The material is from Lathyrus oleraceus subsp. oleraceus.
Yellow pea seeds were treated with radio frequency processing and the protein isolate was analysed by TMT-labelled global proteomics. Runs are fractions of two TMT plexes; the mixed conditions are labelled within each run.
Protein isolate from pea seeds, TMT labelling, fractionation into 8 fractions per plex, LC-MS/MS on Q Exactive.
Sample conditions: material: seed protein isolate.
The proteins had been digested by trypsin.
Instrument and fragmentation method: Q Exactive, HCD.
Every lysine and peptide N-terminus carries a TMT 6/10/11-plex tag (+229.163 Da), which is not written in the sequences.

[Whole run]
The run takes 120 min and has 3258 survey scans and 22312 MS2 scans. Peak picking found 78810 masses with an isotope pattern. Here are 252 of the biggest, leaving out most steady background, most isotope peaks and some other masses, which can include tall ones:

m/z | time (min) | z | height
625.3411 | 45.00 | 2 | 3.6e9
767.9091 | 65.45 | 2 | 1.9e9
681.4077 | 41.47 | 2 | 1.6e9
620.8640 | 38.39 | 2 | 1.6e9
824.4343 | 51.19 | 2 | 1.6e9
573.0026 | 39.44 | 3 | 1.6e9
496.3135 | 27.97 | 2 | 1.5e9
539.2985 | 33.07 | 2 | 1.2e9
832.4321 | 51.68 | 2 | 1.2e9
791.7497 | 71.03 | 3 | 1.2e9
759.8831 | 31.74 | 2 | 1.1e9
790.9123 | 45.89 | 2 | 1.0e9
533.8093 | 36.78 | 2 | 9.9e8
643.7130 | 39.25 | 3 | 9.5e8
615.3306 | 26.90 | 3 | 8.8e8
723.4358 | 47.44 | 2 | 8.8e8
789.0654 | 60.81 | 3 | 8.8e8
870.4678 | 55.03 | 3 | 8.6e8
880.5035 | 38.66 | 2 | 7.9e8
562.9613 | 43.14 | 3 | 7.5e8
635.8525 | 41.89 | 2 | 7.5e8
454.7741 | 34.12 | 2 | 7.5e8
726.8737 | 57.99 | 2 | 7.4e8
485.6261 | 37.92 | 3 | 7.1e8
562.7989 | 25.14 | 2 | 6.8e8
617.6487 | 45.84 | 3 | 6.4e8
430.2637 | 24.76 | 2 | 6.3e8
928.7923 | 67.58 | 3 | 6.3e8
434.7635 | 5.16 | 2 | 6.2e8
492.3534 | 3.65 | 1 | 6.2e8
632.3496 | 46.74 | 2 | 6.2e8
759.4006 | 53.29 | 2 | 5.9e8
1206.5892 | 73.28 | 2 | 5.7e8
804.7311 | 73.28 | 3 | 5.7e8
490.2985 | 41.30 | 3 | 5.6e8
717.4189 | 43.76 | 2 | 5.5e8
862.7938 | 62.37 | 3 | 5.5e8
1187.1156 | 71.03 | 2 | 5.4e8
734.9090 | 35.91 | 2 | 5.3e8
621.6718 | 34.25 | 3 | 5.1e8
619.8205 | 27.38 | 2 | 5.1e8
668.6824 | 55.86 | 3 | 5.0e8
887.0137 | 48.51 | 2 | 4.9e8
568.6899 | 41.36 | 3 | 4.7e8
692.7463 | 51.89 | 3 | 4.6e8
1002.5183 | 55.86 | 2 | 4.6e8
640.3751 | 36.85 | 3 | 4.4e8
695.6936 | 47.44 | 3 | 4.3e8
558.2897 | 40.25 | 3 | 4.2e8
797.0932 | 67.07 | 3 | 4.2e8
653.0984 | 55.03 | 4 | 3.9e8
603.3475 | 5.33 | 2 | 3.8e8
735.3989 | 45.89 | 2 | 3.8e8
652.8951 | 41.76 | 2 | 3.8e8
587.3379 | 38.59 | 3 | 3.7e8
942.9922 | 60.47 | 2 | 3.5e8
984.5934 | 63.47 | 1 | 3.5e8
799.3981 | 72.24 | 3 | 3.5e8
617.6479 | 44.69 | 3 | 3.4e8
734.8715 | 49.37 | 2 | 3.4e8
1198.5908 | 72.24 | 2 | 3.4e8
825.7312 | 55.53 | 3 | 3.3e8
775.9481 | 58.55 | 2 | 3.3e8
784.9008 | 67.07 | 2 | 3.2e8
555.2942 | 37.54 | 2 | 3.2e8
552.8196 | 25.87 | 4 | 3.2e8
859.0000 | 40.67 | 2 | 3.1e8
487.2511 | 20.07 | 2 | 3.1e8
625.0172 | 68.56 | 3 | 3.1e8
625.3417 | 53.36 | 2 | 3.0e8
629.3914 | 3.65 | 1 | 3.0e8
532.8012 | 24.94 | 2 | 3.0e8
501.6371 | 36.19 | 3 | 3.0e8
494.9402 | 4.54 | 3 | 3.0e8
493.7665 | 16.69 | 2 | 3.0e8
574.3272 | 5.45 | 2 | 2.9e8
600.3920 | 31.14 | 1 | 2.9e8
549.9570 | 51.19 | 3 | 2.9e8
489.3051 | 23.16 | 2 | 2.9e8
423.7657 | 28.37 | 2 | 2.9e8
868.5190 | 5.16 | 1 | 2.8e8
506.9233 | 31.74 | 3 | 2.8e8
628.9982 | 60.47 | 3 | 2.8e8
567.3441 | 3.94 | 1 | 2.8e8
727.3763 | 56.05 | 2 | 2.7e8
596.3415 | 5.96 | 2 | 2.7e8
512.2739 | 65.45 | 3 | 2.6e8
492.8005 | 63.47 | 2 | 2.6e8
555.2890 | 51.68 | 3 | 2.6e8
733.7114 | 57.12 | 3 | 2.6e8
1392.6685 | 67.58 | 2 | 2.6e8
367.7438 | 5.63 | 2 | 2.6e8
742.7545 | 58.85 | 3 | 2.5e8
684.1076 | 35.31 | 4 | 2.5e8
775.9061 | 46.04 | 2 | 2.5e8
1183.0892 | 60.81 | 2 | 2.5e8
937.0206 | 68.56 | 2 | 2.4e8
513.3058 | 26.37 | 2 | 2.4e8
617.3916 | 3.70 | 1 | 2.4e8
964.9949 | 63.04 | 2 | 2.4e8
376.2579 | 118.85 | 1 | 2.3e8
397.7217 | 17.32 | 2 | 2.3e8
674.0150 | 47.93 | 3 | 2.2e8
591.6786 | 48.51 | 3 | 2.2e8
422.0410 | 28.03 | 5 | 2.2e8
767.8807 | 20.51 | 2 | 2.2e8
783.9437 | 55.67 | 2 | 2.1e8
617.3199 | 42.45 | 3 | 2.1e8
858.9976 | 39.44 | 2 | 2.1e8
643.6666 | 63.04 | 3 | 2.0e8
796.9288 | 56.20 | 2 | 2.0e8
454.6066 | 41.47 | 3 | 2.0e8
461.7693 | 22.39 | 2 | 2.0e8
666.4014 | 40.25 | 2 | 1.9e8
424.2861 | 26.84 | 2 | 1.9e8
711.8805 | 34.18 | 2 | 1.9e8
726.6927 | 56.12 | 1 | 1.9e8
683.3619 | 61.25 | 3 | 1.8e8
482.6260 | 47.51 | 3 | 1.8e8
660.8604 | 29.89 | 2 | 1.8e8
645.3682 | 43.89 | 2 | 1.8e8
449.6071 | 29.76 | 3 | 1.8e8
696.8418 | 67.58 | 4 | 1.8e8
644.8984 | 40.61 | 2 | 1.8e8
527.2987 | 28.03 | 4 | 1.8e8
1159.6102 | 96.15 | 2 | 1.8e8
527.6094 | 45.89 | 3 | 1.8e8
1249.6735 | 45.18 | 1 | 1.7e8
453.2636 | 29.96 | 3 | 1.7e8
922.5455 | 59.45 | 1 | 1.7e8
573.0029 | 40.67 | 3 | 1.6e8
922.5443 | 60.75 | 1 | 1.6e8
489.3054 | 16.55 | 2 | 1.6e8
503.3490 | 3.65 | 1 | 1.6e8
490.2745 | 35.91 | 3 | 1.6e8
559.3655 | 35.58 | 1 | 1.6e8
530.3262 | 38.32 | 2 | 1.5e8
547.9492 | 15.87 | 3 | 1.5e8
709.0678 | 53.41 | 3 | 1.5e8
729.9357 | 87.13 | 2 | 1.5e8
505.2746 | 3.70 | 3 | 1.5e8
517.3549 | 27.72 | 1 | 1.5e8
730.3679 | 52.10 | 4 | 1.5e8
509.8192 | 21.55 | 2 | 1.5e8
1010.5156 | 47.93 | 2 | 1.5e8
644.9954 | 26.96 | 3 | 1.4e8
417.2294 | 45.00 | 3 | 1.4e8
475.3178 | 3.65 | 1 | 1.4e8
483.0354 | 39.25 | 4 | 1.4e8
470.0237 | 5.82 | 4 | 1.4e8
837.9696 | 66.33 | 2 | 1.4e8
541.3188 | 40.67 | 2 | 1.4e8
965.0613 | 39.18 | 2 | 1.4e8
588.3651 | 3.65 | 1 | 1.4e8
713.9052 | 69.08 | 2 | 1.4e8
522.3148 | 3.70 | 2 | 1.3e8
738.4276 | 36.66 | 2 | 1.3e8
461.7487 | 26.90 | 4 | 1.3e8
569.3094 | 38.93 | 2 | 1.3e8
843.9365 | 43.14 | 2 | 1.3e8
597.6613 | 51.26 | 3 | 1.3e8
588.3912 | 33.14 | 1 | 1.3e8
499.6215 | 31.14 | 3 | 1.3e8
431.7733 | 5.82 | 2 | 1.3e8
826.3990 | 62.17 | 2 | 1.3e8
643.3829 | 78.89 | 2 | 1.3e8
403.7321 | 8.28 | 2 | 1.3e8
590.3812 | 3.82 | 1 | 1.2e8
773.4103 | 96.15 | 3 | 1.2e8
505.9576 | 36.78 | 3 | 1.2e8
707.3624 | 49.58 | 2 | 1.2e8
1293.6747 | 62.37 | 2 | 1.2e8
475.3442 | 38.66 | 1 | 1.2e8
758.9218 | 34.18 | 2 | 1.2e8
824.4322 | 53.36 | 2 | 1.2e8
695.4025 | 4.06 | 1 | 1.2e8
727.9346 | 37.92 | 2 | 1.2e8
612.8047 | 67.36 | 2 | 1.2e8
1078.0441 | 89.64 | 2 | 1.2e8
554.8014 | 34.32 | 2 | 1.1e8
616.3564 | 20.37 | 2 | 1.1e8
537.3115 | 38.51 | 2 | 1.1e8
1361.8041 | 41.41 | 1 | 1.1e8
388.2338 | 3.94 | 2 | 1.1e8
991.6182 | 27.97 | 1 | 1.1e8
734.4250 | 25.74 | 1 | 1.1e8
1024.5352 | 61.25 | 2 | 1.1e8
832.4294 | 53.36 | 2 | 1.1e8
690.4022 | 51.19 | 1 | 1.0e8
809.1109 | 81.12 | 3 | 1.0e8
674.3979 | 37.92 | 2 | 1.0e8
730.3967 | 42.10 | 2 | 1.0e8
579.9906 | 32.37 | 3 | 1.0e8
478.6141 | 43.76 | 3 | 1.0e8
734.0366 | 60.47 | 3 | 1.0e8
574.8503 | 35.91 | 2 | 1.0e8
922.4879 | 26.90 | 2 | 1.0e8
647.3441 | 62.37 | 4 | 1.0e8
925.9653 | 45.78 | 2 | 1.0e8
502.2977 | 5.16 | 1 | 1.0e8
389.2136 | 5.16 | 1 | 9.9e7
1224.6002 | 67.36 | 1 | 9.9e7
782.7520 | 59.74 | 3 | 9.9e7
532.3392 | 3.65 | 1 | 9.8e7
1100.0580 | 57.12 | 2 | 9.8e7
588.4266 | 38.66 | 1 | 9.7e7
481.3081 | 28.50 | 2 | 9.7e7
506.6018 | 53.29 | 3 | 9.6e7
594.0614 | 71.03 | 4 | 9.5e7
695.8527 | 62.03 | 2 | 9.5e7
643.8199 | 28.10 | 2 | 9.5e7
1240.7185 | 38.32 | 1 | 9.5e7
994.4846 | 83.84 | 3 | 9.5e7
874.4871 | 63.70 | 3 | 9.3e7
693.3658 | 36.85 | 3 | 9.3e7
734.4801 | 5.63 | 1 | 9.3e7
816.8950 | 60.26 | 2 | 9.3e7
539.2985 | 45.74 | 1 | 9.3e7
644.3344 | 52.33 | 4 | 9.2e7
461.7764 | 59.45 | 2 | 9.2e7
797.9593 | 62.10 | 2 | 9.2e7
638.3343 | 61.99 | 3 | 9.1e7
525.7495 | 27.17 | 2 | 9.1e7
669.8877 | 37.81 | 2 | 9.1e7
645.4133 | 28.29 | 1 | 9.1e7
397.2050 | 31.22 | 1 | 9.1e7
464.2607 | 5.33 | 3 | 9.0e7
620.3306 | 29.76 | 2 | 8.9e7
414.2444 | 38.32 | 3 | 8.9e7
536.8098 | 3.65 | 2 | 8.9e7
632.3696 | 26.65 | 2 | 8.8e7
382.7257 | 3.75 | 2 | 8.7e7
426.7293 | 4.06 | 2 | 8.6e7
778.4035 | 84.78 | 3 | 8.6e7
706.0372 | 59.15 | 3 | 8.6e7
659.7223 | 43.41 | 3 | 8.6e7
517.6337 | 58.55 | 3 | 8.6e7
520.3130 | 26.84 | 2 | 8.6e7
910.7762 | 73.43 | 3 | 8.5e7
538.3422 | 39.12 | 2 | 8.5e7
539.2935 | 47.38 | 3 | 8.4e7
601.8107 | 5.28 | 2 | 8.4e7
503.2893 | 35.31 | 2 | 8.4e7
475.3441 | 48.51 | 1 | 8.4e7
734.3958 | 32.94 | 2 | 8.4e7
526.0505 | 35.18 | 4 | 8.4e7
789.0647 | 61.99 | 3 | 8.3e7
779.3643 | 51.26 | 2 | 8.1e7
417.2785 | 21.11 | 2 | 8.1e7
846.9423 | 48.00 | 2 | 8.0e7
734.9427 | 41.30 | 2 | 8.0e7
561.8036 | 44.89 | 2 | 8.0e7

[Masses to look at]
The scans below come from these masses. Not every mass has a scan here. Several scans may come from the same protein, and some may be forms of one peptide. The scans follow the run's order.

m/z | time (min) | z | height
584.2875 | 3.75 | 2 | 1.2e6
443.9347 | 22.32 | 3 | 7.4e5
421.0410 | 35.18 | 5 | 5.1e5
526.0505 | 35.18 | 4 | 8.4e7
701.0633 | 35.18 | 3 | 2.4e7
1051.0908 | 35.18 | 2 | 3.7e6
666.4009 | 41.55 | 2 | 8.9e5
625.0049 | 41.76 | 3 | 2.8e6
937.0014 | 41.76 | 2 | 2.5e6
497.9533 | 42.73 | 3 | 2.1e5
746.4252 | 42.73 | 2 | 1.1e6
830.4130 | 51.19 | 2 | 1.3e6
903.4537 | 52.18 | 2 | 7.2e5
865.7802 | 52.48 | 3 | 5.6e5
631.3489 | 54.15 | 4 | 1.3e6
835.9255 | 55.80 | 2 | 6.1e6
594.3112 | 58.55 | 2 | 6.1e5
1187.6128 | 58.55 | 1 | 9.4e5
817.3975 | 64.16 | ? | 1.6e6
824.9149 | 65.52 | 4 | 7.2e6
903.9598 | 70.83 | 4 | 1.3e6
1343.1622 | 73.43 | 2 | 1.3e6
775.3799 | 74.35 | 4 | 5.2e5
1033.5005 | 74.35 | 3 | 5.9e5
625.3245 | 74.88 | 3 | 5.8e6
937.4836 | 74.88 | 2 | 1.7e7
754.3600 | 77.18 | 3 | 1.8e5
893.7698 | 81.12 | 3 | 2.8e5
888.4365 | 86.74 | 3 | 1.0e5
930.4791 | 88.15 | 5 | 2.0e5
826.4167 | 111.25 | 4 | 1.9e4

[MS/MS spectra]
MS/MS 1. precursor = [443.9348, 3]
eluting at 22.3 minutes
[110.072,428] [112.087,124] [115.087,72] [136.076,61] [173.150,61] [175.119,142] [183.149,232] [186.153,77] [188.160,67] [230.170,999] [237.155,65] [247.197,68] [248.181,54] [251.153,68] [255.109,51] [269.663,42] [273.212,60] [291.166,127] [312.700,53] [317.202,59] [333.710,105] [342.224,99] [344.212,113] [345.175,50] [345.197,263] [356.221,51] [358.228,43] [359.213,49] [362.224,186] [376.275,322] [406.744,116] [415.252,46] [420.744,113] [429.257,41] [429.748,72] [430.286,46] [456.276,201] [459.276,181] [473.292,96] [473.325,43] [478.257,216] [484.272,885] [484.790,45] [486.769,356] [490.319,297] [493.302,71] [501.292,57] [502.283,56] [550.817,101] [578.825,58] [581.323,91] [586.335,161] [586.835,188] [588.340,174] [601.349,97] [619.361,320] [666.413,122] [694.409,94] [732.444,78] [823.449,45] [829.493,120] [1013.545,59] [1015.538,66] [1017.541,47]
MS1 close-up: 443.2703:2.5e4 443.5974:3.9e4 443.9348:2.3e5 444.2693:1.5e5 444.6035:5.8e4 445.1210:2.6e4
Annotation: [(112.087, "immonium R-NH3"), (230.170, "cleaved tag"), (251.153, "b2²⁺"), (291.166, "b3-NH3²⁺"), (317.202, "a1"), (345.197, "b1"), (356.221, "b4²⁺"), (376.275, "y1"), (415.252, "y5²⁺"), (420.744, "b5²⁺"), (473.292, "y2-NH3"), (484.272, "b2-NH3"), (484.790, "y6-NH3²⁺"), (490.319, "y2"), (493.302, "y6²⁺"), (581.323, "b3-NH3"), (601.349, "y3-H2O"), (619.361, "y3"), (694.409, "b4-NH3"), (732.444, "y4"), (823.449, "b5-NH3"), (829.493, "y5")]
Potential peptides:
#1 DRPIENK [99%]

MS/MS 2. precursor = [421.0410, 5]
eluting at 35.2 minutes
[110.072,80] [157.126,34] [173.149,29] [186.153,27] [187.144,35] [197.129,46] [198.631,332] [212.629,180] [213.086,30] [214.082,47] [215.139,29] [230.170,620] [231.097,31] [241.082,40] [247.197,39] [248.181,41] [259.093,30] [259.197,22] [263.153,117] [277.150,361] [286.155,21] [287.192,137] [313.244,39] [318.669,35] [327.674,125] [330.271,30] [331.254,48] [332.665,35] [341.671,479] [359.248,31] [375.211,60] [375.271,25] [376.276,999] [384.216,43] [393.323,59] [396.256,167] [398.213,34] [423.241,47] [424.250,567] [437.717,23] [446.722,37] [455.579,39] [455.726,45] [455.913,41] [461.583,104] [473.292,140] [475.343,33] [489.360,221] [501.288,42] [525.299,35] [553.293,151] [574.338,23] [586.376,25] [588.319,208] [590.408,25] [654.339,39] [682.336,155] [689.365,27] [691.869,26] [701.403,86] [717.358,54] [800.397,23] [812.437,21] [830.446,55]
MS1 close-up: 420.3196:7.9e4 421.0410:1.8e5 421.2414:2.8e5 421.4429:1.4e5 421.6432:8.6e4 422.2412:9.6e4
Annotation: [(110.072, "immonium H"), (187.144, "int TL-CO"), (197.129, "int TL-H2O"), (212.629, "b2²⁺"), (213.086, "int ET-H2O"), (215.139, "int TL"), (230.170, "cleaved tag"), (231.097, "int ET"), (241.082, "int EE-H2O"), (259.093, "int EE"), (259.197, "a1"), (277.150, "b3²⁺"), (287.192, "b1"), (332.665, "b4-H2O²⁺"), (341.671, "b4²⁺"), (359.248, "y1-NH3"), (376.276, "y1"), (396.256, "a2"), (398.213, "b5²⁺"), (423.241, "b7³⁺"), (424.250, "b2"), (446.722, "b6-H2O²⁺"), (455.726, "b6²⁺"), (461.583, "b8³⁺"), (473.292, "int DK"), (489.360, "y2"), (525.299, "a3"), (553.293, "b3"), (586.376, "int IDK"), (588.319, "int DKD"), (590.408, "y3"), (654.339, "a4"), (682.336, "b4"), (691.869, "b8²⁺"), (701.403, "int IDKD"), (717.358, "int DKDE")]
Potential peptides:
#1 GHEEIDKDETLK [99%]

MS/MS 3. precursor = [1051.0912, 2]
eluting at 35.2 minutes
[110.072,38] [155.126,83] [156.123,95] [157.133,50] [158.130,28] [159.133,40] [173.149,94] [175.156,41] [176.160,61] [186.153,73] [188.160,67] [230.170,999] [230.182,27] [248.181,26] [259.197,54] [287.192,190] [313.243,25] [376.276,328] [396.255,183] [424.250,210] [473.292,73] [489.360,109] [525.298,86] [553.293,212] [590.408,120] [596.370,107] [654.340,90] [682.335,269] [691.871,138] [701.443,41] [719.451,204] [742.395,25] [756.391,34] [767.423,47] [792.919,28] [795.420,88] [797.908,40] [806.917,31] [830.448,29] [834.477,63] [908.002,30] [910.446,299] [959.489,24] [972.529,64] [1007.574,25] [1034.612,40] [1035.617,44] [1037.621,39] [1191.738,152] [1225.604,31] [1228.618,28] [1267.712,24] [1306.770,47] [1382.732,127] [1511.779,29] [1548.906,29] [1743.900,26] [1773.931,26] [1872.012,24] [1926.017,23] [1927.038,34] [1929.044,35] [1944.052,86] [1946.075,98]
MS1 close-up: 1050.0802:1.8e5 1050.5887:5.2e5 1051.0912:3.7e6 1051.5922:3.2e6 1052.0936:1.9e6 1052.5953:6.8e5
The same neutral mass as scan 2, in a different charge state and at about the same time. The peaks in common include that scan's b1, b2, b3, b4, b8²⁺, y1, y2 and y3.
Annotation: [(110.072, "immonium H"), (230.170, "cleaved tag"), (259.197, "a1"), (287.192, "b1"), (376.276, "y1"), (396.255, "a2"), (424.250, "b2"), (473.292, "int DK"), (489.360, "y2"), (525.298, "a3"), (553.293, "b3"), (590.408, "y3"), (596.370, "y6²⁺"), (654.340, "a4"), (682.335, "b4"), (691.871, "b8²⁺"), (701.443, "y4-H2O"), (719.451, "y4"), (756.391, "b9²⁺"), (767.423, "a5"), (795.420, "b5"), (797.908, "b10-H2O²⁺"), (806.917, "b10²⁺"), (834.477, "y5"), (908.002, "y11²⁺"), (910.446, "b6"), (1191.738, "y6"), (1267.712, "b7"), (1306.770, "y7"), (1382.732, "b8"), (1511.779, "b9")]
Potential peptides:
#1 GHEEIDKDETLK [99%]

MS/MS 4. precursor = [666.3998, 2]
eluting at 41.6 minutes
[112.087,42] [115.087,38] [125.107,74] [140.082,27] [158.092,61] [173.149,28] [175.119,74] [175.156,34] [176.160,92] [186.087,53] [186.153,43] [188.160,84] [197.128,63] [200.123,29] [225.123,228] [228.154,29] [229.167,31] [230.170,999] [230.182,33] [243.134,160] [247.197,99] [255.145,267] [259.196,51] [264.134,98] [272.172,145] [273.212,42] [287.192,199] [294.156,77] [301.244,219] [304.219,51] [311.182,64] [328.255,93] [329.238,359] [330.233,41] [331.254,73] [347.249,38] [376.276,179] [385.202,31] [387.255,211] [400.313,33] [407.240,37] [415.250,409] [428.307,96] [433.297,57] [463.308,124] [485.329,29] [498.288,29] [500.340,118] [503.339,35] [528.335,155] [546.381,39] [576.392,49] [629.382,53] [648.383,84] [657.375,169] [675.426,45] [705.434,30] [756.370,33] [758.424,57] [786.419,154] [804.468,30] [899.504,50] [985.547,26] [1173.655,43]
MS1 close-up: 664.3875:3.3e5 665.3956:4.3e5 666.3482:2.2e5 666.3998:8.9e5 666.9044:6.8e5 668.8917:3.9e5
Annotation: [(230.170, "cleaved tag"), (259.196, "a1"), (287.192, "b1"), (376.276, "y1"), (387.255, "a2"), (415.250, "b2"), (433.297, "y2"), (500.340, "a3"), (528.335, "b3"), (546.381, "y3"), (629.382, "a4"), (657.375, "b4"), (675.426, "y4"), (758.424, "a5"), (786.419, "b5"), (804.468, "y5"), (899.504, "b6")]
Potential peptides:
#1 GQIEELGK [99%]

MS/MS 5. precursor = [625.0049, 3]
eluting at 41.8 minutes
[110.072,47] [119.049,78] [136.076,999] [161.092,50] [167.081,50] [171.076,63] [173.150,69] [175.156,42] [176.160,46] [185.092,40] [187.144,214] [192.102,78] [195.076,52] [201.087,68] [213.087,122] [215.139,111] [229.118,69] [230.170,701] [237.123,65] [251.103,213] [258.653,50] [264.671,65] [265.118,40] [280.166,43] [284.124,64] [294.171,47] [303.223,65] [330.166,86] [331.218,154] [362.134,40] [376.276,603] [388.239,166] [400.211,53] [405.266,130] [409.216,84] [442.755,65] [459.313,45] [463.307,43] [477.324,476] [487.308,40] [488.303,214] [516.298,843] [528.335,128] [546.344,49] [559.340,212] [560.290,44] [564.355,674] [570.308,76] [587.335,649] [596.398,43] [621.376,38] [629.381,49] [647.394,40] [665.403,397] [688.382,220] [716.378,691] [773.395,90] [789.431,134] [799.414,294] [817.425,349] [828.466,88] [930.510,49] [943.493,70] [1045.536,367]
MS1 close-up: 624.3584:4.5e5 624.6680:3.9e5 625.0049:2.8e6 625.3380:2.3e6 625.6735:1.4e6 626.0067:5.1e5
Annotation: [(136.076, "immonium Y"), (187.144, "int TL-CO"), (201.087, "int AE"), (215.139, "int TL"), (229.118, "int LD"), (230.170, "cleaved tag"), (237.123, "int YT-CO"), (265.118, "int YT"), (303.223, "a1"), (330.166, "int TLD"), (331.218, "b1"), (376.276, "y1"), (388.239, "b2"), (459.313, "y2-H2O"), (477.324, "y2"), (488.303, "a3"), (516.298, "b3"), (546.344, "y3-H2O"), (559.340, "a4"), (564.355, "y3"), (570.308, "b4-NH3"), (587.335, "b4"), (647.394, "y4-H2O"), (665.403, "y4"), (688.382, "a5"), (716.378, "b5"), (789.431, "a6"), (799.414, "b6-H2O"), (817.425, "b6"), (828.466, "y5"), (930.510, "b7"), (943.493, "y6"), (1045.536, "b8")]
Potential peptides:
#1 TGQAETLDYTSTK [99%]

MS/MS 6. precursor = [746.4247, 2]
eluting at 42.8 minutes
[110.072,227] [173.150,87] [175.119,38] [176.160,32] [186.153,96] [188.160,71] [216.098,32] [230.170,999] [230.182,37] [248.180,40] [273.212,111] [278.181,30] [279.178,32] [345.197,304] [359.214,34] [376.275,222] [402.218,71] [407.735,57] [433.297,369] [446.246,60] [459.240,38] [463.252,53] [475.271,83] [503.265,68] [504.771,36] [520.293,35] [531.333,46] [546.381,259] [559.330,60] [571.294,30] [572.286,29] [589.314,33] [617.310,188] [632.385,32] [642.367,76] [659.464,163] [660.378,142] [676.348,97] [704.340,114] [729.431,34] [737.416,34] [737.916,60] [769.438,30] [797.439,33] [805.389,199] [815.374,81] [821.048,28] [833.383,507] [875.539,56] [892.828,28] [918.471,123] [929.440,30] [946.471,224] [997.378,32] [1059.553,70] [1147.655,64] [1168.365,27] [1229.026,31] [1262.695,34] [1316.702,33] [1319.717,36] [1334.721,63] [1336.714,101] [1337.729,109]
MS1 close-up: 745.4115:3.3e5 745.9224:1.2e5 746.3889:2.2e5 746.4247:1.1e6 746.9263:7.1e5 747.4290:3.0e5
Annotation: [(216.098, "int TN"), (230.170, "cleaved tag"), (345.197, "b1"), (376.275, "y1"), (402.218, "b2"), (433.297, "y2"), (475.271, "a3"), (503.265, "b3"), (546.381, "y3"), (589.314, "a4"), (617.310, "b4"), (659.464, "y4"), (676.348, "a5"), (704.340, "b5"), (737.416, "precursor-H2O²⁺"), (737.916, "precursor-NH3²⁺"), (805.389, "a6"), (815.374, "b6-H2O"), (833.383, "b6"), (875.539, "y6"), (918.471, "a7"), (929.440, "b7-NH3"), (946.471, "b7"), (1059.553, "b8"), (1147.655, "y9")]
Potential peptides:
#1 DGTNSEILGK [99%]

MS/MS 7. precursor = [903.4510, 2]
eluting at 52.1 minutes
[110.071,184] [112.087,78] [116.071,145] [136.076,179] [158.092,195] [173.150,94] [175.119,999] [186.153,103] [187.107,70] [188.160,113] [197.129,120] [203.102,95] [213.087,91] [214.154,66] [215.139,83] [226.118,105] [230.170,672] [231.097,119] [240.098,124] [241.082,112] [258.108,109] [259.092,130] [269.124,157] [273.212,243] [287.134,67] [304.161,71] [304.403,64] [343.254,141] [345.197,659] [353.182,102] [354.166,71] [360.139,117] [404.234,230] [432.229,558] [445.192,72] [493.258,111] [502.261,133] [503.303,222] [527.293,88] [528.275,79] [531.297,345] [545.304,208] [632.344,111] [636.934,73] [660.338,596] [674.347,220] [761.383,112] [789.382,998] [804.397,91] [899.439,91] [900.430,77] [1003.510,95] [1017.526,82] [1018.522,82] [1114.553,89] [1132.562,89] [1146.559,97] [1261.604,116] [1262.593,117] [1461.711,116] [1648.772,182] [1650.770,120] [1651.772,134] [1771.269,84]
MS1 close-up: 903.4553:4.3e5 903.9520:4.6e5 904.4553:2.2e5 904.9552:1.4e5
Annotation: [(112.087, "immonium R-NH3"), (158.092, "y1-NH3"), (175.119, "y1"), (187.107, "int SV"), (197.129, "int IT-H2O"), (203.102, "int TE-CO"), (213.087, "int TE-H2O"), (215.139, "int IT"), (230.170, "cleaved tag"), (231.097, "int TE"), (240.098, "int EQ-H2O"), (241.082, "int EE-H2O"), (258.108, "int EQ"), (259.092, "int EE"), (287.134, "y2-NH3"), (304.161, "y2"), (345.197, "b1"), (360.139, "int TEE"), (404.234, "a2"), (432.229, "b2"), (445.192, "int SVEE"), (503.303, "a3"), (527.293, "y4-H2O"), (528.275, "y4-NH3"), (531.297, "b3"), (545.304, "y4"), (632.344, "a4"), (660.338, "b4"), (674.347, "y5"), (761.383, "a5"), (789.382, "b5"), (1003.510, "b7"), (1017.526, "y8"), (1018.522, "y8 13C"), (1114.553, "b8-H2O"), (1132.562, "b8"), (1146.559, "y9"), (1261.604, "b9"), (1461.711, "y12")]
Potential peptides:
#1 DSVEEITEEQLER [99%]

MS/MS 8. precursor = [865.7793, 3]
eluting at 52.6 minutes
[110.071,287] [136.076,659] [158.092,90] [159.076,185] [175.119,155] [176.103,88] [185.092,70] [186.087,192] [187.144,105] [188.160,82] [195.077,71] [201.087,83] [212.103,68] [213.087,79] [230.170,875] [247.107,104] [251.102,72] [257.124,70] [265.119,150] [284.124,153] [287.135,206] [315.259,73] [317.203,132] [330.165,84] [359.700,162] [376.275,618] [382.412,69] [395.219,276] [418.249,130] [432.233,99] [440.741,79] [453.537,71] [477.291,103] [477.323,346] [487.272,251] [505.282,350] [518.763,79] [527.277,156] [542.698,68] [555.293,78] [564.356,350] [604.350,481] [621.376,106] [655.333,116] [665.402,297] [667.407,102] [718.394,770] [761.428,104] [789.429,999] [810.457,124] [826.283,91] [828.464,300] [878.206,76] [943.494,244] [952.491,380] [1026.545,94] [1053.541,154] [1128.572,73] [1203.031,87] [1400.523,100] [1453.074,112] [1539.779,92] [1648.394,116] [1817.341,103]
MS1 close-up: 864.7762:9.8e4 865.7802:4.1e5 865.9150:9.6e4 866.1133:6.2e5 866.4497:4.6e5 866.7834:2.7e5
Relative to scan 5, the neutral mass is about 722.32 Da heavier. The peaks in common include that scan's y1, y2, y3, y4, y5 and y6. Shifted by that mass: scan 5's b1 to 1053.541 (b8 here).
Annotation: [(136.076, "immonium Y"), (158.092, "int NA-CO"), (159.076, "int TG"), (186.087, "int NA"), (201.087, "int AE"), (230.170, "cleaved tag"), (247.107, "int YT-H2O"), (257.124, "int GQA"), (265.119, "int YT"), (287.135, "int TGQ"), (317.203, "b1"), (330.165, "int TLD"), (376.275, "y1"), (418.249, "b2"), (477.291, "a3"), (477.323, "y2"), (487.272, "b3-H2O"), (505.282, "b3"), (564.356, "y3"), (604.350, "b4"), (665.402, "y4"), (718.394, "b5"), (789.429, "b6"), (810.457, "y5-H2O"), (828.464, "y5"), (943.494, "y6"), (952.491, "b7"), (1053.541, "b8")]
Potential peptides:
#1 STSVNAYTGQAETLDYTSTK [99%]

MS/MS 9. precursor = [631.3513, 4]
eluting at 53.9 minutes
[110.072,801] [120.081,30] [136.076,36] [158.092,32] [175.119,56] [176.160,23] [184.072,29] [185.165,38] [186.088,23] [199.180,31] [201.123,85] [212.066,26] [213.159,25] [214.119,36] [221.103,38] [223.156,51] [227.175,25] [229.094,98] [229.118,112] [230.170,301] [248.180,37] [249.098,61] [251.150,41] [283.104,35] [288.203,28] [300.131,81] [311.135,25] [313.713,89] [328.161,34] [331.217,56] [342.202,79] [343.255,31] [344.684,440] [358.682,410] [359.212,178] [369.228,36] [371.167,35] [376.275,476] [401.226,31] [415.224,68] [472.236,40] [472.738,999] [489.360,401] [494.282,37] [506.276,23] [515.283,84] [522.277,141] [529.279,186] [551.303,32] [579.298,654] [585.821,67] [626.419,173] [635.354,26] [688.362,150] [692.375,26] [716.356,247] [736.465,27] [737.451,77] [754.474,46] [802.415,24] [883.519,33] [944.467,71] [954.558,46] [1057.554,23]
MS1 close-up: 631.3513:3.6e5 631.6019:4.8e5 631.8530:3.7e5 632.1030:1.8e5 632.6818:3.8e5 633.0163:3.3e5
Annotation: [(110.072, "immonium H"), (136.076, "immonium Y"), (158.092, "int NA-CO"), (185.165, "int LV-CO"), (186.088, "int NA"), (199.180, "int IL-CO"), (201.123, "int ID-CO"), (213.159, "int LV"), (214.119, "int VN"), (223.156, "int HI-CO"), (227.175, "int IL"), (229.094, "int NN"), (229.118, "int ID"), (230.170, "cleaved tag"), (251.150, "int HI"), (300.131, "int NNA"), (313.713, "y3²⁺"), (328.161, "int VNN"), (331.217, "a1"), (342.202, "int IDI"), (358.682, "b4²⁺"), (359.212, "b1"), (369.228, "y4-NH3²⁺"), (371.167, "int NNAA"), (376.275, "y1"), (415.224, "b5²⁺"), (472.738, "b6²⁺"), (489.360, "y2"), (494.282, "a2"), (522.277, "b2"), (529.279, "b7²⁺"), (551.303, "a3"), (579.298, "b3"), (585.821, "b8²⁺"), (626.419, "y3"), (635.354, "b9²⁺"), (688.362, "a4"), (692.375, "b10²⁺"), (716.356, "b4"), (736.465, "y4-H2O"), (737.451, "y4-NH3"), (754.474, "y4"), (883.519, "y5"), (944.467, "b6"), (954.558, "y6"), (1057.554, "b7")]
Potential peptides:
#1 EYGHIDILVNNAAEQHLK [99%]

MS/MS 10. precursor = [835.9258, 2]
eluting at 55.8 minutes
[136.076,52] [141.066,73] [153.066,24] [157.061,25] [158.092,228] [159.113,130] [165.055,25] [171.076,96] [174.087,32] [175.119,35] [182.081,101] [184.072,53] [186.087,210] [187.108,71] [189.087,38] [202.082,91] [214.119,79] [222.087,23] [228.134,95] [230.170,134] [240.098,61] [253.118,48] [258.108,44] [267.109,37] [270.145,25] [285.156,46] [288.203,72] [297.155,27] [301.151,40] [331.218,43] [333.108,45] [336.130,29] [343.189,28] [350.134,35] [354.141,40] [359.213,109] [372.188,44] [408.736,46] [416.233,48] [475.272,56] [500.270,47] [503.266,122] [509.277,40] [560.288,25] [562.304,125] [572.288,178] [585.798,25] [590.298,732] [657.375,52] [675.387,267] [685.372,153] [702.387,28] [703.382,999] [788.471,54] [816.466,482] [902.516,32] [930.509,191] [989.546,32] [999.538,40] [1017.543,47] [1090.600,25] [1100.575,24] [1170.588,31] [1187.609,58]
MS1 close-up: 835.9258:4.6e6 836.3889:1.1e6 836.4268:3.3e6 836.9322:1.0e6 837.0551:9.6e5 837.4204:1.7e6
Annotation: [(136.076, "immonium Y"), (158.092, "int NA-CO"), (159.113, "int SV-CO"), (171.076, "int ST-H2O"), (174.087, "int NS-CO"), (182.081, "y1"), (184.072, "int NS-H2O"), (186.087, "int NA"), (187.108, "int SV"), (189.087, "int ST"), (202.082, "int NS"), (214.119, "int VN"), (228.134, "int IN"), (230.170, "cleaved tag"), (253.118, "y2"), (285.156, "int VNA"), (301.151, "int SVN"), (331.218, "a1"), (350.134, "y3-NH3"), (359.213, "b1"), (372.188, "int SVNA"), (416.233, "b2"), (475.272, "a3"), (503.266, "b3"), (562.304, "a4"), (572.288, "b4-H2O"), (590.298, "b4"), (675.387, "a5"), (685.372, "b5-H2O"), (703.382, "b5"), (788.471, "a6"), (816.466, "b6"), (902.516, "a7"), (930.509, "b7"), (989.546, "a8"), (999.538, "b8-H2O"), (1017.543, "b8"), (1100.575, "b9-H2O"), (1187.609, "b10-H2O")]
Potential peptides:
#1 EGSSIINSTSVNAY [99%]

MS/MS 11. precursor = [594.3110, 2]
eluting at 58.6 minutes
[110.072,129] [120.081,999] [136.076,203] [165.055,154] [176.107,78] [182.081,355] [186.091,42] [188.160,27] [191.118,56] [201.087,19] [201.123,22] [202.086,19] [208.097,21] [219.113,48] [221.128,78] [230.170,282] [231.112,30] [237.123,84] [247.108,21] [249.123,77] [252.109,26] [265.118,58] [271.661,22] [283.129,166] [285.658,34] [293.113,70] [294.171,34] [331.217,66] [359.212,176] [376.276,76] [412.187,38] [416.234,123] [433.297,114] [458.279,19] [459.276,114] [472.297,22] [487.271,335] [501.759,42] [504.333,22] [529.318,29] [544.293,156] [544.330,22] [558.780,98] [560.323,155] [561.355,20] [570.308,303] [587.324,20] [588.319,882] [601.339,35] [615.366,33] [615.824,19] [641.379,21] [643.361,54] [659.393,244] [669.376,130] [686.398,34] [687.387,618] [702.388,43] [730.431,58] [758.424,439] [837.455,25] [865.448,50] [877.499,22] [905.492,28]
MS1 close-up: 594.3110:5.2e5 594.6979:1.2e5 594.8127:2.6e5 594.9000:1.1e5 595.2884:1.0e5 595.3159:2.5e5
Annotation: [(120.081, "immonium F"), (136.076, "immonium Y"), (182.081, "y1"), (191.118, "int AF-CO"), (201.123, "int TV"), (219.113, "int AF"), (221.128, "int FT-CO"), (230.170, "cleaved tag"), (231.112, "int FT-H2O"), (249.123, "int FT"), (265.118, "y2-H2O"), (283.129, "y2"), (331.217, "a1"), (359.212, "b1"), (412.187, "y3-H2O"), (416.234, "b2"), (459.276, "a3"), (487.271, "b3"), (560.323, "a4"), (570.308, "b4-H2O"), (588.319, "b4"), (659.393, "a5"), (669.376, "b5-H2O"), (687.387, "b5"), (730.431, "a6"), (758.424, "b6"), (877.499, "a7"), (905.492, "b7")]
Potential peptides:
#1 EGATVAFTY [99%]

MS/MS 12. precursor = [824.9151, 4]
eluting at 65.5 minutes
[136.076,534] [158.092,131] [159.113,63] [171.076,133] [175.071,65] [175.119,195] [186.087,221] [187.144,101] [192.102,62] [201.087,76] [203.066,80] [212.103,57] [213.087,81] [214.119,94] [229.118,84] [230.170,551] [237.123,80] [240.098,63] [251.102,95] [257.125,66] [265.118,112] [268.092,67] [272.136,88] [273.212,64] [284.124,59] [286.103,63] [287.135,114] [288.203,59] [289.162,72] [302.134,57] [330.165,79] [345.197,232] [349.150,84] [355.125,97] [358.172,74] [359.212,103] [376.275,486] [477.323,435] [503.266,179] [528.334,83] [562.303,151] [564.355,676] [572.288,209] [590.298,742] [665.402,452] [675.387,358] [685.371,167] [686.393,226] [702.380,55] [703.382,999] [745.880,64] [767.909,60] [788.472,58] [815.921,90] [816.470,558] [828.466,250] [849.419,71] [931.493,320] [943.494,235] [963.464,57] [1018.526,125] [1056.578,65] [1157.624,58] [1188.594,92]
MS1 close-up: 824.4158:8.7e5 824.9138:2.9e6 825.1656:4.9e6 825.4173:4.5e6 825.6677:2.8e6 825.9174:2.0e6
Against scan 8, the neutral mass is about 701.32 Da heavier. Shared peaks include that scan's y1, y2, y3, y4, y5 and y6. Moved by the same mass: scan 8's b1 to 1018.526 (b8 here).
Annotation: [(136.076, "immonium Y"), (158.092, "int NA-CO"), (175.071, "int SS"), (186.087, "int NA"), (201.087, "int AE"), (203.066, "int N[Deamidated]S"), (214.119, "int VN"), (229.118, "int IN[Deamidated]"), (230.170, "cleaved tag"), (237.123, "int YT-CO"), (257.125, "int GQA"), (265.118, "int YT"), (284.124, "int AET-H2O"), (287.135, "int TGQ"), (302.134, "int AET"), (330.165, "int TLD"), (349.150, "int NAY"), (358.172, "int TGQA"), (359.212, "b1"), (376.275, "y1"), (477.323, "y2"), (503.266, "b3"), (562.303, "a4"), (564.355, "y3"), (572.288, "b4-H2O"), (590.298, "b4"), (665.402, "y4"), (675.387, "a5"), (685.371, "b5-H2O"), (703.382, "b5"), (788.472, "a6"), (816.470, "b6"), (828.466, "y5"), (931.493, "b7"), (943.494, "y6"), (1018.526, "b8"), (1056.578, "y7"), (1157.624, "y8"), (1188.594, "b10-H2O")]
Potential peptides:
#1 EGSSIIN[Deamidated]STSVNAYTGQAETLDYTSTK [99%]

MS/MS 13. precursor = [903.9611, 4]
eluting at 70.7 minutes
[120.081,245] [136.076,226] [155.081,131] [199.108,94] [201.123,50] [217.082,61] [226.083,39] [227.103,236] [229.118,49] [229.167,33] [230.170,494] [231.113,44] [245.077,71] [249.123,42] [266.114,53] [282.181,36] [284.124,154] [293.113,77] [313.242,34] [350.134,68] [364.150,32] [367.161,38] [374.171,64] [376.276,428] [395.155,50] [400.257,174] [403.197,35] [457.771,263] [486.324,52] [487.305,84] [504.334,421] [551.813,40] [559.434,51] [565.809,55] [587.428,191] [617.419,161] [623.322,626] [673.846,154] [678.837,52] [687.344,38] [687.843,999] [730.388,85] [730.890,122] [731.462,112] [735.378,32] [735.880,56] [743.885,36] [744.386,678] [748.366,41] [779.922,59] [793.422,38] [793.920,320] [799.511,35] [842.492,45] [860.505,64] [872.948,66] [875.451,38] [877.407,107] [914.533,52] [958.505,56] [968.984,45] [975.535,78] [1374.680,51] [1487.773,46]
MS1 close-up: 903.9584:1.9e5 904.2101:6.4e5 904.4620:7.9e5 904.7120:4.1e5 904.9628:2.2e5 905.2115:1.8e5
Annotation: [(120.081, "immonium F"), (136.076, "immonium Y"), (155.081, "int GP"), (199.108, "int PE-CO"), (201.123, "int DL-CO"), (217.082, "int SE"), (227.103, "int PE"), (229.118, "int DL"), (230.170, "cleaved tag"), (231.113, "int FT-H2O"), (245.077, "int ED"), (249.123, "int FT"), (266.114, "int EGP-H2O"), (284.124, "int EGP"), (293.113, "int YE"), (350.134, "int YEG"), (364.150, "int FTD"), (374.171, "int PEF"), (376.276, "y1"), (400.257, "b3²⁺"), (457.771, "b4²⁺"), (486.324, "y2-H2O"), (487.305, "y2-NH3"), (504.334, "y2"), (559.434, "a1"), (565.809, "b6²⁺"), (587.428, "b1"), (617.419, "y3"), (623.322, "b7²⁺"), (678.837, "b8-H2O²⁺"), (687.843, "b8²⁺"), (731.462, "y4"), (735.378, "b9-H2O²⁺"), (735.880, "b9-H2O²⁺ 13C"), (744.386, "b9²⁺"), (793.920, "b10²⁺"), (799.511, "b3"), (842.492, "y5-H2O"), (860.505, "y5"), (875.451, "b11²⁺"), (914.533, "b4"), (958.505, "y6-NH3"), (975.535, "y6"), (1374.680, "b8"), (1487.773, "b9")]
Potential peptides:
#1 KPDDSEDELVYEGPEFTDLDENLQK [99%]

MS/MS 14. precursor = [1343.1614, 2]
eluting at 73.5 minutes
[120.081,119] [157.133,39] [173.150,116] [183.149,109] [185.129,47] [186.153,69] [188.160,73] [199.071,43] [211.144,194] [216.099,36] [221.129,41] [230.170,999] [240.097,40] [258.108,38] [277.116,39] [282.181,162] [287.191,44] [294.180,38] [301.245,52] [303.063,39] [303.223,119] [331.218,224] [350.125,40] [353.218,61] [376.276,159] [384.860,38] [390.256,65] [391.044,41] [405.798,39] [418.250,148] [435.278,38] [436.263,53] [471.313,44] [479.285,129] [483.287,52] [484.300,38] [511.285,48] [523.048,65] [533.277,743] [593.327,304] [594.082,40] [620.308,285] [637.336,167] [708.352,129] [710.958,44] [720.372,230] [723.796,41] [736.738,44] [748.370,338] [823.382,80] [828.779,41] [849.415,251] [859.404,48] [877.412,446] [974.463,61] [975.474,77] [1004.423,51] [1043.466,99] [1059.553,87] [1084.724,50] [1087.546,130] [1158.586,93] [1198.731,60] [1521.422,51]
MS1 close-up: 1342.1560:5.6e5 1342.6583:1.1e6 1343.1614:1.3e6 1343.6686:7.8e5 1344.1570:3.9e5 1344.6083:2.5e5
Annotation: [(157.133, "int LA-CO"), (183.149, "int PL-CO"), (185.129, "int LA"), (211.144, "int PL"), (216.099, "int SQ"), (230.170, "cleaved tag"), (240.097, "int QE-H2O"), (258.108, "int QE"), (282.181, "int PLA"), (303.223, "a1"), (331.218, "b1"), (376.276, "y1"), (390.256, "a2"), (418.250, "b2"), (479.285, "y2"), (533.277, "b3"), (593.327, "y3"), (620.308, "b4"), (708.352, "y4"), (720.372, "a5"), (748.370, "b5"), (823.382, "y5"), (849.415, "a6"), (859.404, "b6-H2O"), (877.412, "b6"), (974.463, "b7"), (975.474, "b7 13C"), (1043.466, "y7"), (1059.553, "a8"), (1087.546, "b8"), (1158.586, "b9")]
Potential peptides:
#1 TSDSQEPLAIAADIGYDDNCK via the M+1 peak [99%]

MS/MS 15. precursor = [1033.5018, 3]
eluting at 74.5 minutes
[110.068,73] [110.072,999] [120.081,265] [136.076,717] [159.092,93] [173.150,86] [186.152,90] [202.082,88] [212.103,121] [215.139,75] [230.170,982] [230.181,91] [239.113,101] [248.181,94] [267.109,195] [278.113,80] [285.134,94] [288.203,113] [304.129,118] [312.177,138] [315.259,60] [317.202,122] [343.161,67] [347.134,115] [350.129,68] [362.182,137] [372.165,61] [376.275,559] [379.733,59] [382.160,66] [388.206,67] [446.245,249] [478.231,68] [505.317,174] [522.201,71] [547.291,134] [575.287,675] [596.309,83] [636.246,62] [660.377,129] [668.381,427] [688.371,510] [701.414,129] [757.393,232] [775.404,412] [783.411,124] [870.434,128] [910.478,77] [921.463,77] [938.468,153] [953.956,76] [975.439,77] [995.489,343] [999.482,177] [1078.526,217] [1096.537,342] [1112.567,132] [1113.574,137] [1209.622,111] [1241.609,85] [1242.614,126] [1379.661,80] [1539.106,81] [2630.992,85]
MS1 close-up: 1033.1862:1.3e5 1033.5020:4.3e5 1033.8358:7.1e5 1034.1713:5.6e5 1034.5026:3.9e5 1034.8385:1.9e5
Annotation: [(110.072, "immonium H"), (120.081, "immonium F"), (136.076, "immonium Y"), (202.082, "int NS"), (215.139, "int TL"), (230.170, "cleaved tag"), (239.113, "int HE-CO"), (267.109, "int HE"), (278.113, "int YN"), (285.134, "int FH"), (317.202, "b1"), (372.165, "int SFH"), (376.275, "y1"), (446.245, "b2"), (478.231, "int LYNS"), (505.317, "y2"), (547.291, "a3"), (575.287, "b3"), (660.377, "a4"), (668.381, "y3"), (688.371, "b4"), (757.393, "b5-H2O"), (775.404, "b5"), (783.411, "y4"), (870.434, "y5"), (910.478, "a6"), (938.468, "b6"), (995.489, "b7"), (999.482, "y6"), (1078.526, "b8-H2O"), (1096.537, "b8"), (1112.567, "y7"), (1113.574, "y7 13C"), (1209.622, "b9"), (1241.609, "y8"), (1242.614, "y8 13C")]
Potential peptides:
#1 SEEISYGTLYNSFHELESDYEK [99%]

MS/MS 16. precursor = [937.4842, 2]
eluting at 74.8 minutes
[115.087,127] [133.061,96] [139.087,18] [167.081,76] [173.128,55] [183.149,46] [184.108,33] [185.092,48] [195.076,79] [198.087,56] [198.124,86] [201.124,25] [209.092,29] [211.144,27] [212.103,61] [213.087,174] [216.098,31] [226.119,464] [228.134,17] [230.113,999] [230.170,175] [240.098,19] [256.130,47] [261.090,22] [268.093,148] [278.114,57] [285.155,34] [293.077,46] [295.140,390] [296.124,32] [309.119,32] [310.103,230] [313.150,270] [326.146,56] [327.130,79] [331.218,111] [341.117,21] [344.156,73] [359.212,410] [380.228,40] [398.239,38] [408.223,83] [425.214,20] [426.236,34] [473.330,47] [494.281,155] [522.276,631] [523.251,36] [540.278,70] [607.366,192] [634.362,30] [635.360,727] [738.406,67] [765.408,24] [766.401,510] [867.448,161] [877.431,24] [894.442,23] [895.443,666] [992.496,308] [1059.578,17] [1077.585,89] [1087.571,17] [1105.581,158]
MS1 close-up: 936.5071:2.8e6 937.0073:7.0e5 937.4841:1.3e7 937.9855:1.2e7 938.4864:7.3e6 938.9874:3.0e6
Annotation: [(133.061, "y1"), (173.128, "int SI-CO"), (183.149, "int PL-CO"), (198.087, "int QS-H2O"), (198.124, "int PQ-CO"), (201.124, "int SI"), (211.144, "int PL"), (212.103, "y2-H2O"), (213.087, "y2-NH3"), (216.098, "int QS"), (226.119, "int PQ"), (228.134, "int IN"), (230.113, "y2"), (230.170, "cleaved tag"), (261.090, "int ME"), (295.140, "int PQS-H2O"), (313.150, "int PQS"), (326.146, "y3-H2O"), (327.130, "y3-NH3"), (331.218, "a1"), (344.156, "y3"), (359.212, "b1"), (426.236, "int LPQS"), (494.281, "a2"), (522.276, "b2"), (540.278, "int PQSIN"), (607.366, "a3"), (635.360, "b3"), (738.406, "a4"), (766.401, "b4"), (867.448, "a5"), (877.431, "b5-H2O"), (895.443, "b5"), (992.496, "b6"), (1077.585, "a7"), (1087.571, "b7-H2O"), (1105.581, "b7")]
Potential peptides:
#1 EYLMEPLPQSINPN [99%]

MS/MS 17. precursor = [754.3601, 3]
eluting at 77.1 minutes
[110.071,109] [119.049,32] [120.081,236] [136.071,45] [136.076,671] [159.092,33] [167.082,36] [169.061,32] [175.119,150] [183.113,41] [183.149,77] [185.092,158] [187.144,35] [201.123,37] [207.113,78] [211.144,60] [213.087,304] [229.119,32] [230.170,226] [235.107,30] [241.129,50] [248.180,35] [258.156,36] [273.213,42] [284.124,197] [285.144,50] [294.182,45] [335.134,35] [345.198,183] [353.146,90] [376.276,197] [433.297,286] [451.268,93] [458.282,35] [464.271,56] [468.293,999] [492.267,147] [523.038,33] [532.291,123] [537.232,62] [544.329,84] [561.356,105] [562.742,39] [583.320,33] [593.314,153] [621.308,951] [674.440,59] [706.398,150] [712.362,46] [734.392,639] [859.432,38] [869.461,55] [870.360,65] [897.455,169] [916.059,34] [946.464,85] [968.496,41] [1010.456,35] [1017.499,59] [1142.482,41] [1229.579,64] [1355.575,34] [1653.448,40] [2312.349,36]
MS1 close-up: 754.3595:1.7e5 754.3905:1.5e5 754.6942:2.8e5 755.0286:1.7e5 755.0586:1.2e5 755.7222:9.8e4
Annotation: [(120.081, "immonium F"), (136.076, "immonium Y"), (175.119, "y1"), (183.149, "int PL-CO"), (185.092, "int PD-CO"), (207.113, "int YA-CO"), (211.144, "int PL"), (213.087, "int PD"), (230.170, "cleaved tag"), (235.107, "int YA"), (258.156, "y2-CH4SO"), (284.124, "int APD"), (345.198, "b1"), (464.271, "a2"), (468.293, "y4-CH4SO"), (492.267, "b2"), (532.291, "y4"), (583.320, "y5-CH4SO"), (593.314, "a3"), (621.308, "b3"), (706.398, "a4"), (712.362, "y6-CH4SO"), (734.392, "b4"), (859.432, "y7-CH4SO"), (869.461, "a5"), (897.455, "b5"), (946.464, "y8-CH4SO"), (968.496, "b6"), (1010.456, "y8"), (1017.499, "y9-CH4SO"), (1229.579, "y11-CH4SO")]
Potential peptides:
#1 DFEIYAPDASFEDPLM[Oxidation]R [95%]

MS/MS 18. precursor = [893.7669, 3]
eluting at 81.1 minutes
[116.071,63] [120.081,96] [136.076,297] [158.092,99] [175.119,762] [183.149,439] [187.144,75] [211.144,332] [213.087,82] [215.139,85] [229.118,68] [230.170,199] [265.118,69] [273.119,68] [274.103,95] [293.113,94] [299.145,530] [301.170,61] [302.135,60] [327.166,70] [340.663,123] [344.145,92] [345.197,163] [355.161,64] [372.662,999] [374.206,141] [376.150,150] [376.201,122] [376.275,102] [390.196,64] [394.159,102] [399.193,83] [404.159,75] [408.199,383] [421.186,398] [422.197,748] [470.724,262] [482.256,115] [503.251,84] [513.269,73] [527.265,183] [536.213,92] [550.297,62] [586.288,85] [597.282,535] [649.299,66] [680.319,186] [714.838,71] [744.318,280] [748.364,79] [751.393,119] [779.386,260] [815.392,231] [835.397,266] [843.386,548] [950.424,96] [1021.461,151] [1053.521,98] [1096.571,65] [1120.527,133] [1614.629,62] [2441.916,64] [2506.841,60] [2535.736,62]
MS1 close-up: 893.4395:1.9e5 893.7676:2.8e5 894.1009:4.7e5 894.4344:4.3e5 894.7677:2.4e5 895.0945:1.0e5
Annotation: [(136.076, "immonium Y"), (158.092, "y1-NH3"), (175.119, "y1"), (183.149, "int PL-CO"), (187.144, "int TL-CO"), (211.144, "int PL"), (215.139, "int TL"), (229.118, "int LD"), (230.170, "cleaved tag"), (265.118, "int YE-CO"), (273.119, "y2-NH3"), (274.103, "int ADS"), (293.113, "int YE"), (299.145, "b3²⁺"), (302.135, "int DSV"), (345.197, "b1"), (372.662, "b4²⁺"), (374.206, "int PLY"), (376.150, "int YET-H2O"), (394.159, "int YET"), (404.159, "y3-NH3"), (421.186, "y3"), (422.197, "b5²⁺"), (470.724, "b6²⁺"), (482.256, "b2"), (503.251, "int PLYE"), (527.265, "b7²⁺"), (536.213, "y4"), (597.282, "b3"), (649.299, "y5"), (680.319, "b4-CH4SO"), (714.838, "b10-H2O²⁺"), (744.318, "b4"), (748.364, "y6"), (779.386, "b5-CH4SO"), (815.392, "a5"), (835.397, "y7"), (843.386, "b5"), (950.424, "y8"), (1021.461, "y9"), (1053.521, "b7"), (1120.527, "y10")]
Potential peptides:
#1 DHDM[Oxidation]VPLYETLVADSVLDMDR [99%]

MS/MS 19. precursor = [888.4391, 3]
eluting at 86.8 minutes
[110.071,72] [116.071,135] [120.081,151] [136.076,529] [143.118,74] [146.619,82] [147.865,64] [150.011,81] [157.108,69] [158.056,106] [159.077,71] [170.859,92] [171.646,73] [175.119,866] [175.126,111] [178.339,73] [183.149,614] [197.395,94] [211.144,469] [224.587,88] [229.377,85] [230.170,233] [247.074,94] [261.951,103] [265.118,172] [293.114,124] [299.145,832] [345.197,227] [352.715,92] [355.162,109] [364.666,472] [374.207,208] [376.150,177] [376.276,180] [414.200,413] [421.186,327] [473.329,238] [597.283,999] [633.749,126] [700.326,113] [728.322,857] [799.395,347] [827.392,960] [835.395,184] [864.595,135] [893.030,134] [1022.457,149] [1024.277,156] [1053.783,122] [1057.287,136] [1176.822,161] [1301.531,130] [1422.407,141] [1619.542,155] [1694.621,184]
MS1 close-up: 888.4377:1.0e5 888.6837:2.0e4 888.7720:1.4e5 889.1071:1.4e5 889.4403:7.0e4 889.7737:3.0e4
Compared with scan 18, the neutral mass is about 15.98 Da lighter. The peaks in common include scan 18's b1, b3, b3²⁺, y1, y3 and y7. Shifted by that mass, divided by the ion's charge: scan 18's b4 to 728.322, b4²⁺ to 364.666, b5 to 827.392, b5²⁺ to 414.200.
Annotation: [(110.071, "immonium H"), (136.076, "immonium Y"), (157.108, "y1-H2O"), (175.119, "y1"), (183.149, "int PL-CO"), (211.144, "int PL"), (230.170, "cleaved tag"), (247.074, "int DM"), (265.118, "int YE-CO"), (293.114, "int YE"), (299.145, "b3²⁺"), (345.197, "b1"), (364.666, "b4²⁺"), (374.207, "int PLY"), (414.200, "b5²⁺"), (421.186, "y3"), (597.283, "b3"), (700.326, "a4"), (728.322, "b4"), (799.395, "a5"), (827.392, "b5"), (835.395, "y7")]
Potential peptides:
#1 DHDMVPLYETLVADSVLDMDR [90%]

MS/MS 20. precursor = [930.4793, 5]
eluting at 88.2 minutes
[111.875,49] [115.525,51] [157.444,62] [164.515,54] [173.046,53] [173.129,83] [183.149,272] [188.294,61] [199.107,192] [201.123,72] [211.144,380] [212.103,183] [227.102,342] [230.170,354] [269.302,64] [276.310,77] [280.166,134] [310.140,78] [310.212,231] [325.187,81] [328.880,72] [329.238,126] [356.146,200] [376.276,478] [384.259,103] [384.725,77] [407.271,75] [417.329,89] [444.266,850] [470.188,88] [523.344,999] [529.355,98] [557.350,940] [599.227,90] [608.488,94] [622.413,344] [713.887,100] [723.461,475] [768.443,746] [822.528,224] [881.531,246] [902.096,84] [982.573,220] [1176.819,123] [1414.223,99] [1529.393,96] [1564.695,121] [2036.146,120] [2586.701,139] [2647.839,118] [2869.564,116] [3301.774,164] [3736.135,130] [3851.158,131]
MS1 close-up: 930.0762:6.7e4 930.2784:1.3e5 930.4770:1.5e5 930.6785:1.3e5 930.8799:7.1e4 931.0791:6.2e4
Annotation: [(173.129, "int SI-CO"), (183.149, "int IP-CO"), (199.107, "int TP"), (201.123, "int SI"), (211.144, "int IP"), (212.103, "int PN"), (227.102, "int PE"), (230.170, "cleaved tag"), (310.212, "int PLV"), (325.187, "int IPN"), (329.238, "b1"), (356.146, "int PEE"), (376.276, "y1"), (444.266, "b2"), (470.188, "int PEEN"), (523.344, "y2"), (529.355, "a3"), (557.350, "b3"), (599.227, "int PEENE"), (622.413, "y3"), (723.461, "y4"), (768.443, "b5"), (822.528, "y5"), (881.531, "b6"), (982.573, "b7")]
Potential peptides:
#1 VDIPNITPEENEGDDADDNEKNDTESSIPLVVTVFK via the M+2 peak [80%]

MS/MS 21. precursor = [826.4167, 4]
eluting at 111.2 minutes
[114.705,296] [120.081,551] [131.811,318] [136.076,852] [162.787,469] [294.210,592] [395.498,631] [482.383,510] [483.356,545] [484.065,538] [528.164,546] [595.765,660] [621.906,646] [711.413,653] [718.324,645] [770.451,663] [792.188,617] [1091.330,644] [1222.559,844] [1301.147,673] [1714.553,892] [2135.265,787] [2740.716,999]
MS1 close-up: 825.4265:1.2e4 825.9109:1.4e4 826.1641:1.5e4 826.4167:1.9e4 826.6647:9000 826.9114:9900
Annotation: no assignments
Potential peptides: unknown

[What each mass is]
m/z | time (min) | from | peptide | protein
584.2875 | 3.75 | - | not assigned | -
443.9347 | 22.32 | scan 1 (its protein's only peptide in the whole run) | DRPIENK | Amine oxidase (A0A9D4WPS3) (rests on one peptide)
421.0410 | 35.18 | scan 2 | GHEEIDKDETLK | NADPH-dependent aldehyde reductase 1 (A0A9D4X4R2)
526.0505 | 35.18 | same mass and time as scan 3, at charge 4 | GHEEIDKDETLK | NADPH-dependent aldehyde reductase 1 (A0A9D4X4R2)
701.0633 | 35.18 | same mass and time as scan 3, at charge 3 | GHEEIDKDETLK | NADPH-dependent aldehyde reductase 1 (A0A9D4X4R2)
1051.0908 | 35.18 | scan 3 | GHEEIDKDETLK | NADPH-dependent aldehyde reductase 1 (A0A9D4X4R2)
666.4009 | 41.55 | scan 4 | GQIEELGK | Soyasapogenol B glucuronide galactosyltransferase (A0A9D4Y1Q5)
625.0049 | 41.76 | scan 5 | TGQAETLDYTSTK | NADPH-dependent aldehyde reductase 1 (A0A9D4X4R2)
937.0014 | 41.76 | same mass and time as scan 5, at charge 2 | TGQAETLDYTSTK | NADPH-dependent aldehyde reductase 1 (A0A9D4X4R2)
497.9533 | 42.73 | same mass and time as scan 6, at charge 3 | DGTNSEILGK | Soyasapogenol B glucuronide galactosyltransferase (A0A9D4Y1Q5)
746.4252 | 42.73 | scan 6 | DGTNSEILGK | Soyasapogenol B glucuronide galactosyltransferase (A0A9D4Y1Q5)
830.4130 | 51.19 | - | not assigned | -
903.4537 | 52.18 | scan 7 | DSVEEITEEQLER | NADPH-dependent aldehyde reductase 1 (A0A9D4X4R2)
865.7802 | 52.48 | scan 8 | STSVNAYTGQAETLDYTSTK | NADPH-dependent aldehyde reductase 1 (A0A9D4X4R2)
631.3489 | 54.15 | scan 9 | EYGHIDILVNNAAEQHLK | NADPH-dependent aldehyde reductase 1 (A0A9D4X4R2)
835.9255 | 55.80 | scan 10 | EGSSIINSTSVNAY | NADPH-dependent aldehyde reductase 1 (A0A9D4X4R2)
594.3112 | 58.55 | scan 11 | EGATVAFTY | NADPH-dependent aldehyde reductase 1 (A0A9D4X4R2)
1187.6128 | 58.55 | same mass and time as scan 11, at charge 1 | EGATVAFTY | NADPH-dependent aldehyde reductase 1 (A0A9D4X4R2)
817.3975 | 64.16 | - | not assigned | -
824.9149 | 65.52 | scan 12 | EGSSIIN[Deamidated]STSVNAYTGQAETLDYTSTK | NADPH-dependent aldehyde reductase 1 (A0A9D4X4R2)
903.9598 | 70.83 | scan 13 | KPDDSEDELVYEGPEFTDLDENLQK | Mitochondrial glycoprotein (A0A9D4XZC5)
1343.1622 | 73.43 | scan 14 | TSDSQEPLAIAADIGYDDNCK via the M+1 peak | NADPH-dependent aldehyde reductase 1 (A0A9D4X4R2)
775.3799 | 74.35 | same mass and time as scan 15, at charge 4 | SEEISYGTLYNSFHELESDYEK | Soyasapogenol B glucuronide galactosyltransferase (A0A9D4Y1Q5)
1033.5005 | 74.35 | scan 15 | SEEISYGTLYNSFHELESDYEK | Soyasapogenol B glucuronide galactosyltransferase (A0A9D4Y1Q5)
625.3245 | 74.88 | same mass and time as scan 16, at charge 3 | EYLMEPLPQSINPN | NADPH-dependent aldehyde reductase 1 (A0A9D4X4R2)
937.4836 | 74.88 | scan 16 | EYLMEPLPQSINPN | NADPH-dependent aldehyde reductase 1 (A0A9D4X4R2)
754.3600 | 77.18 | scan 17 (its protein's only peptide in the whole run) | DFEIYAPDASFEDPLM[Oxidation]R | NTF2-like domain-containing protein (A0A9D4WEY6) (rests on one peptide)
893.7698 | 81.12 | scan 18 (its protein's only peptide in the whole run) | DHDM[Oxidation]VPLYETLVADSVLDMDR | 26S proteasome regulatory subunit RPN7 (A0A9D4XE58) (rests on one peptide)
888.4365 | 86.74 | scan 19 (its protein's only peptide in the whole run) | DHDMVPLYETLVADSVLDMDR | 26S proteasome regulatory subunit RPN7 (A0A9D4XE58) (rests on one peptide)
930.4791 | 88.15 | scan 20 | VDIPNITPEENEGDDADDNEKNDTESSIPLVVTVFK via the M+2 peak (uncertain) | Mitochondrial glycoprotein (A0A9D4XZC5), if the peptide is right
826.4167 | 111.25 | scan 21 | not assigned | -

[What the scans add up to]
- Scans 2, 3, 5, 7, 8, 9, 10, 11, 12, 14 and 16: 10 peptides of NADPH-dependent aldehyde reductase 1 (KIW84_040221, A0A9D4X4R2). These scans cover residues 20-33, 65-73, 76-87, 94-114, 123-153 and 175-201 of its 293 residues.
- Scans 4, 6 and 15: 3 peptides of Soyasapogenol B glucuronide galactosyltransferase (KIW84_034061, A0A9D4Y1Q5). These scans cover residues 91-100, 213-234 and 265-272 of its 500 residues.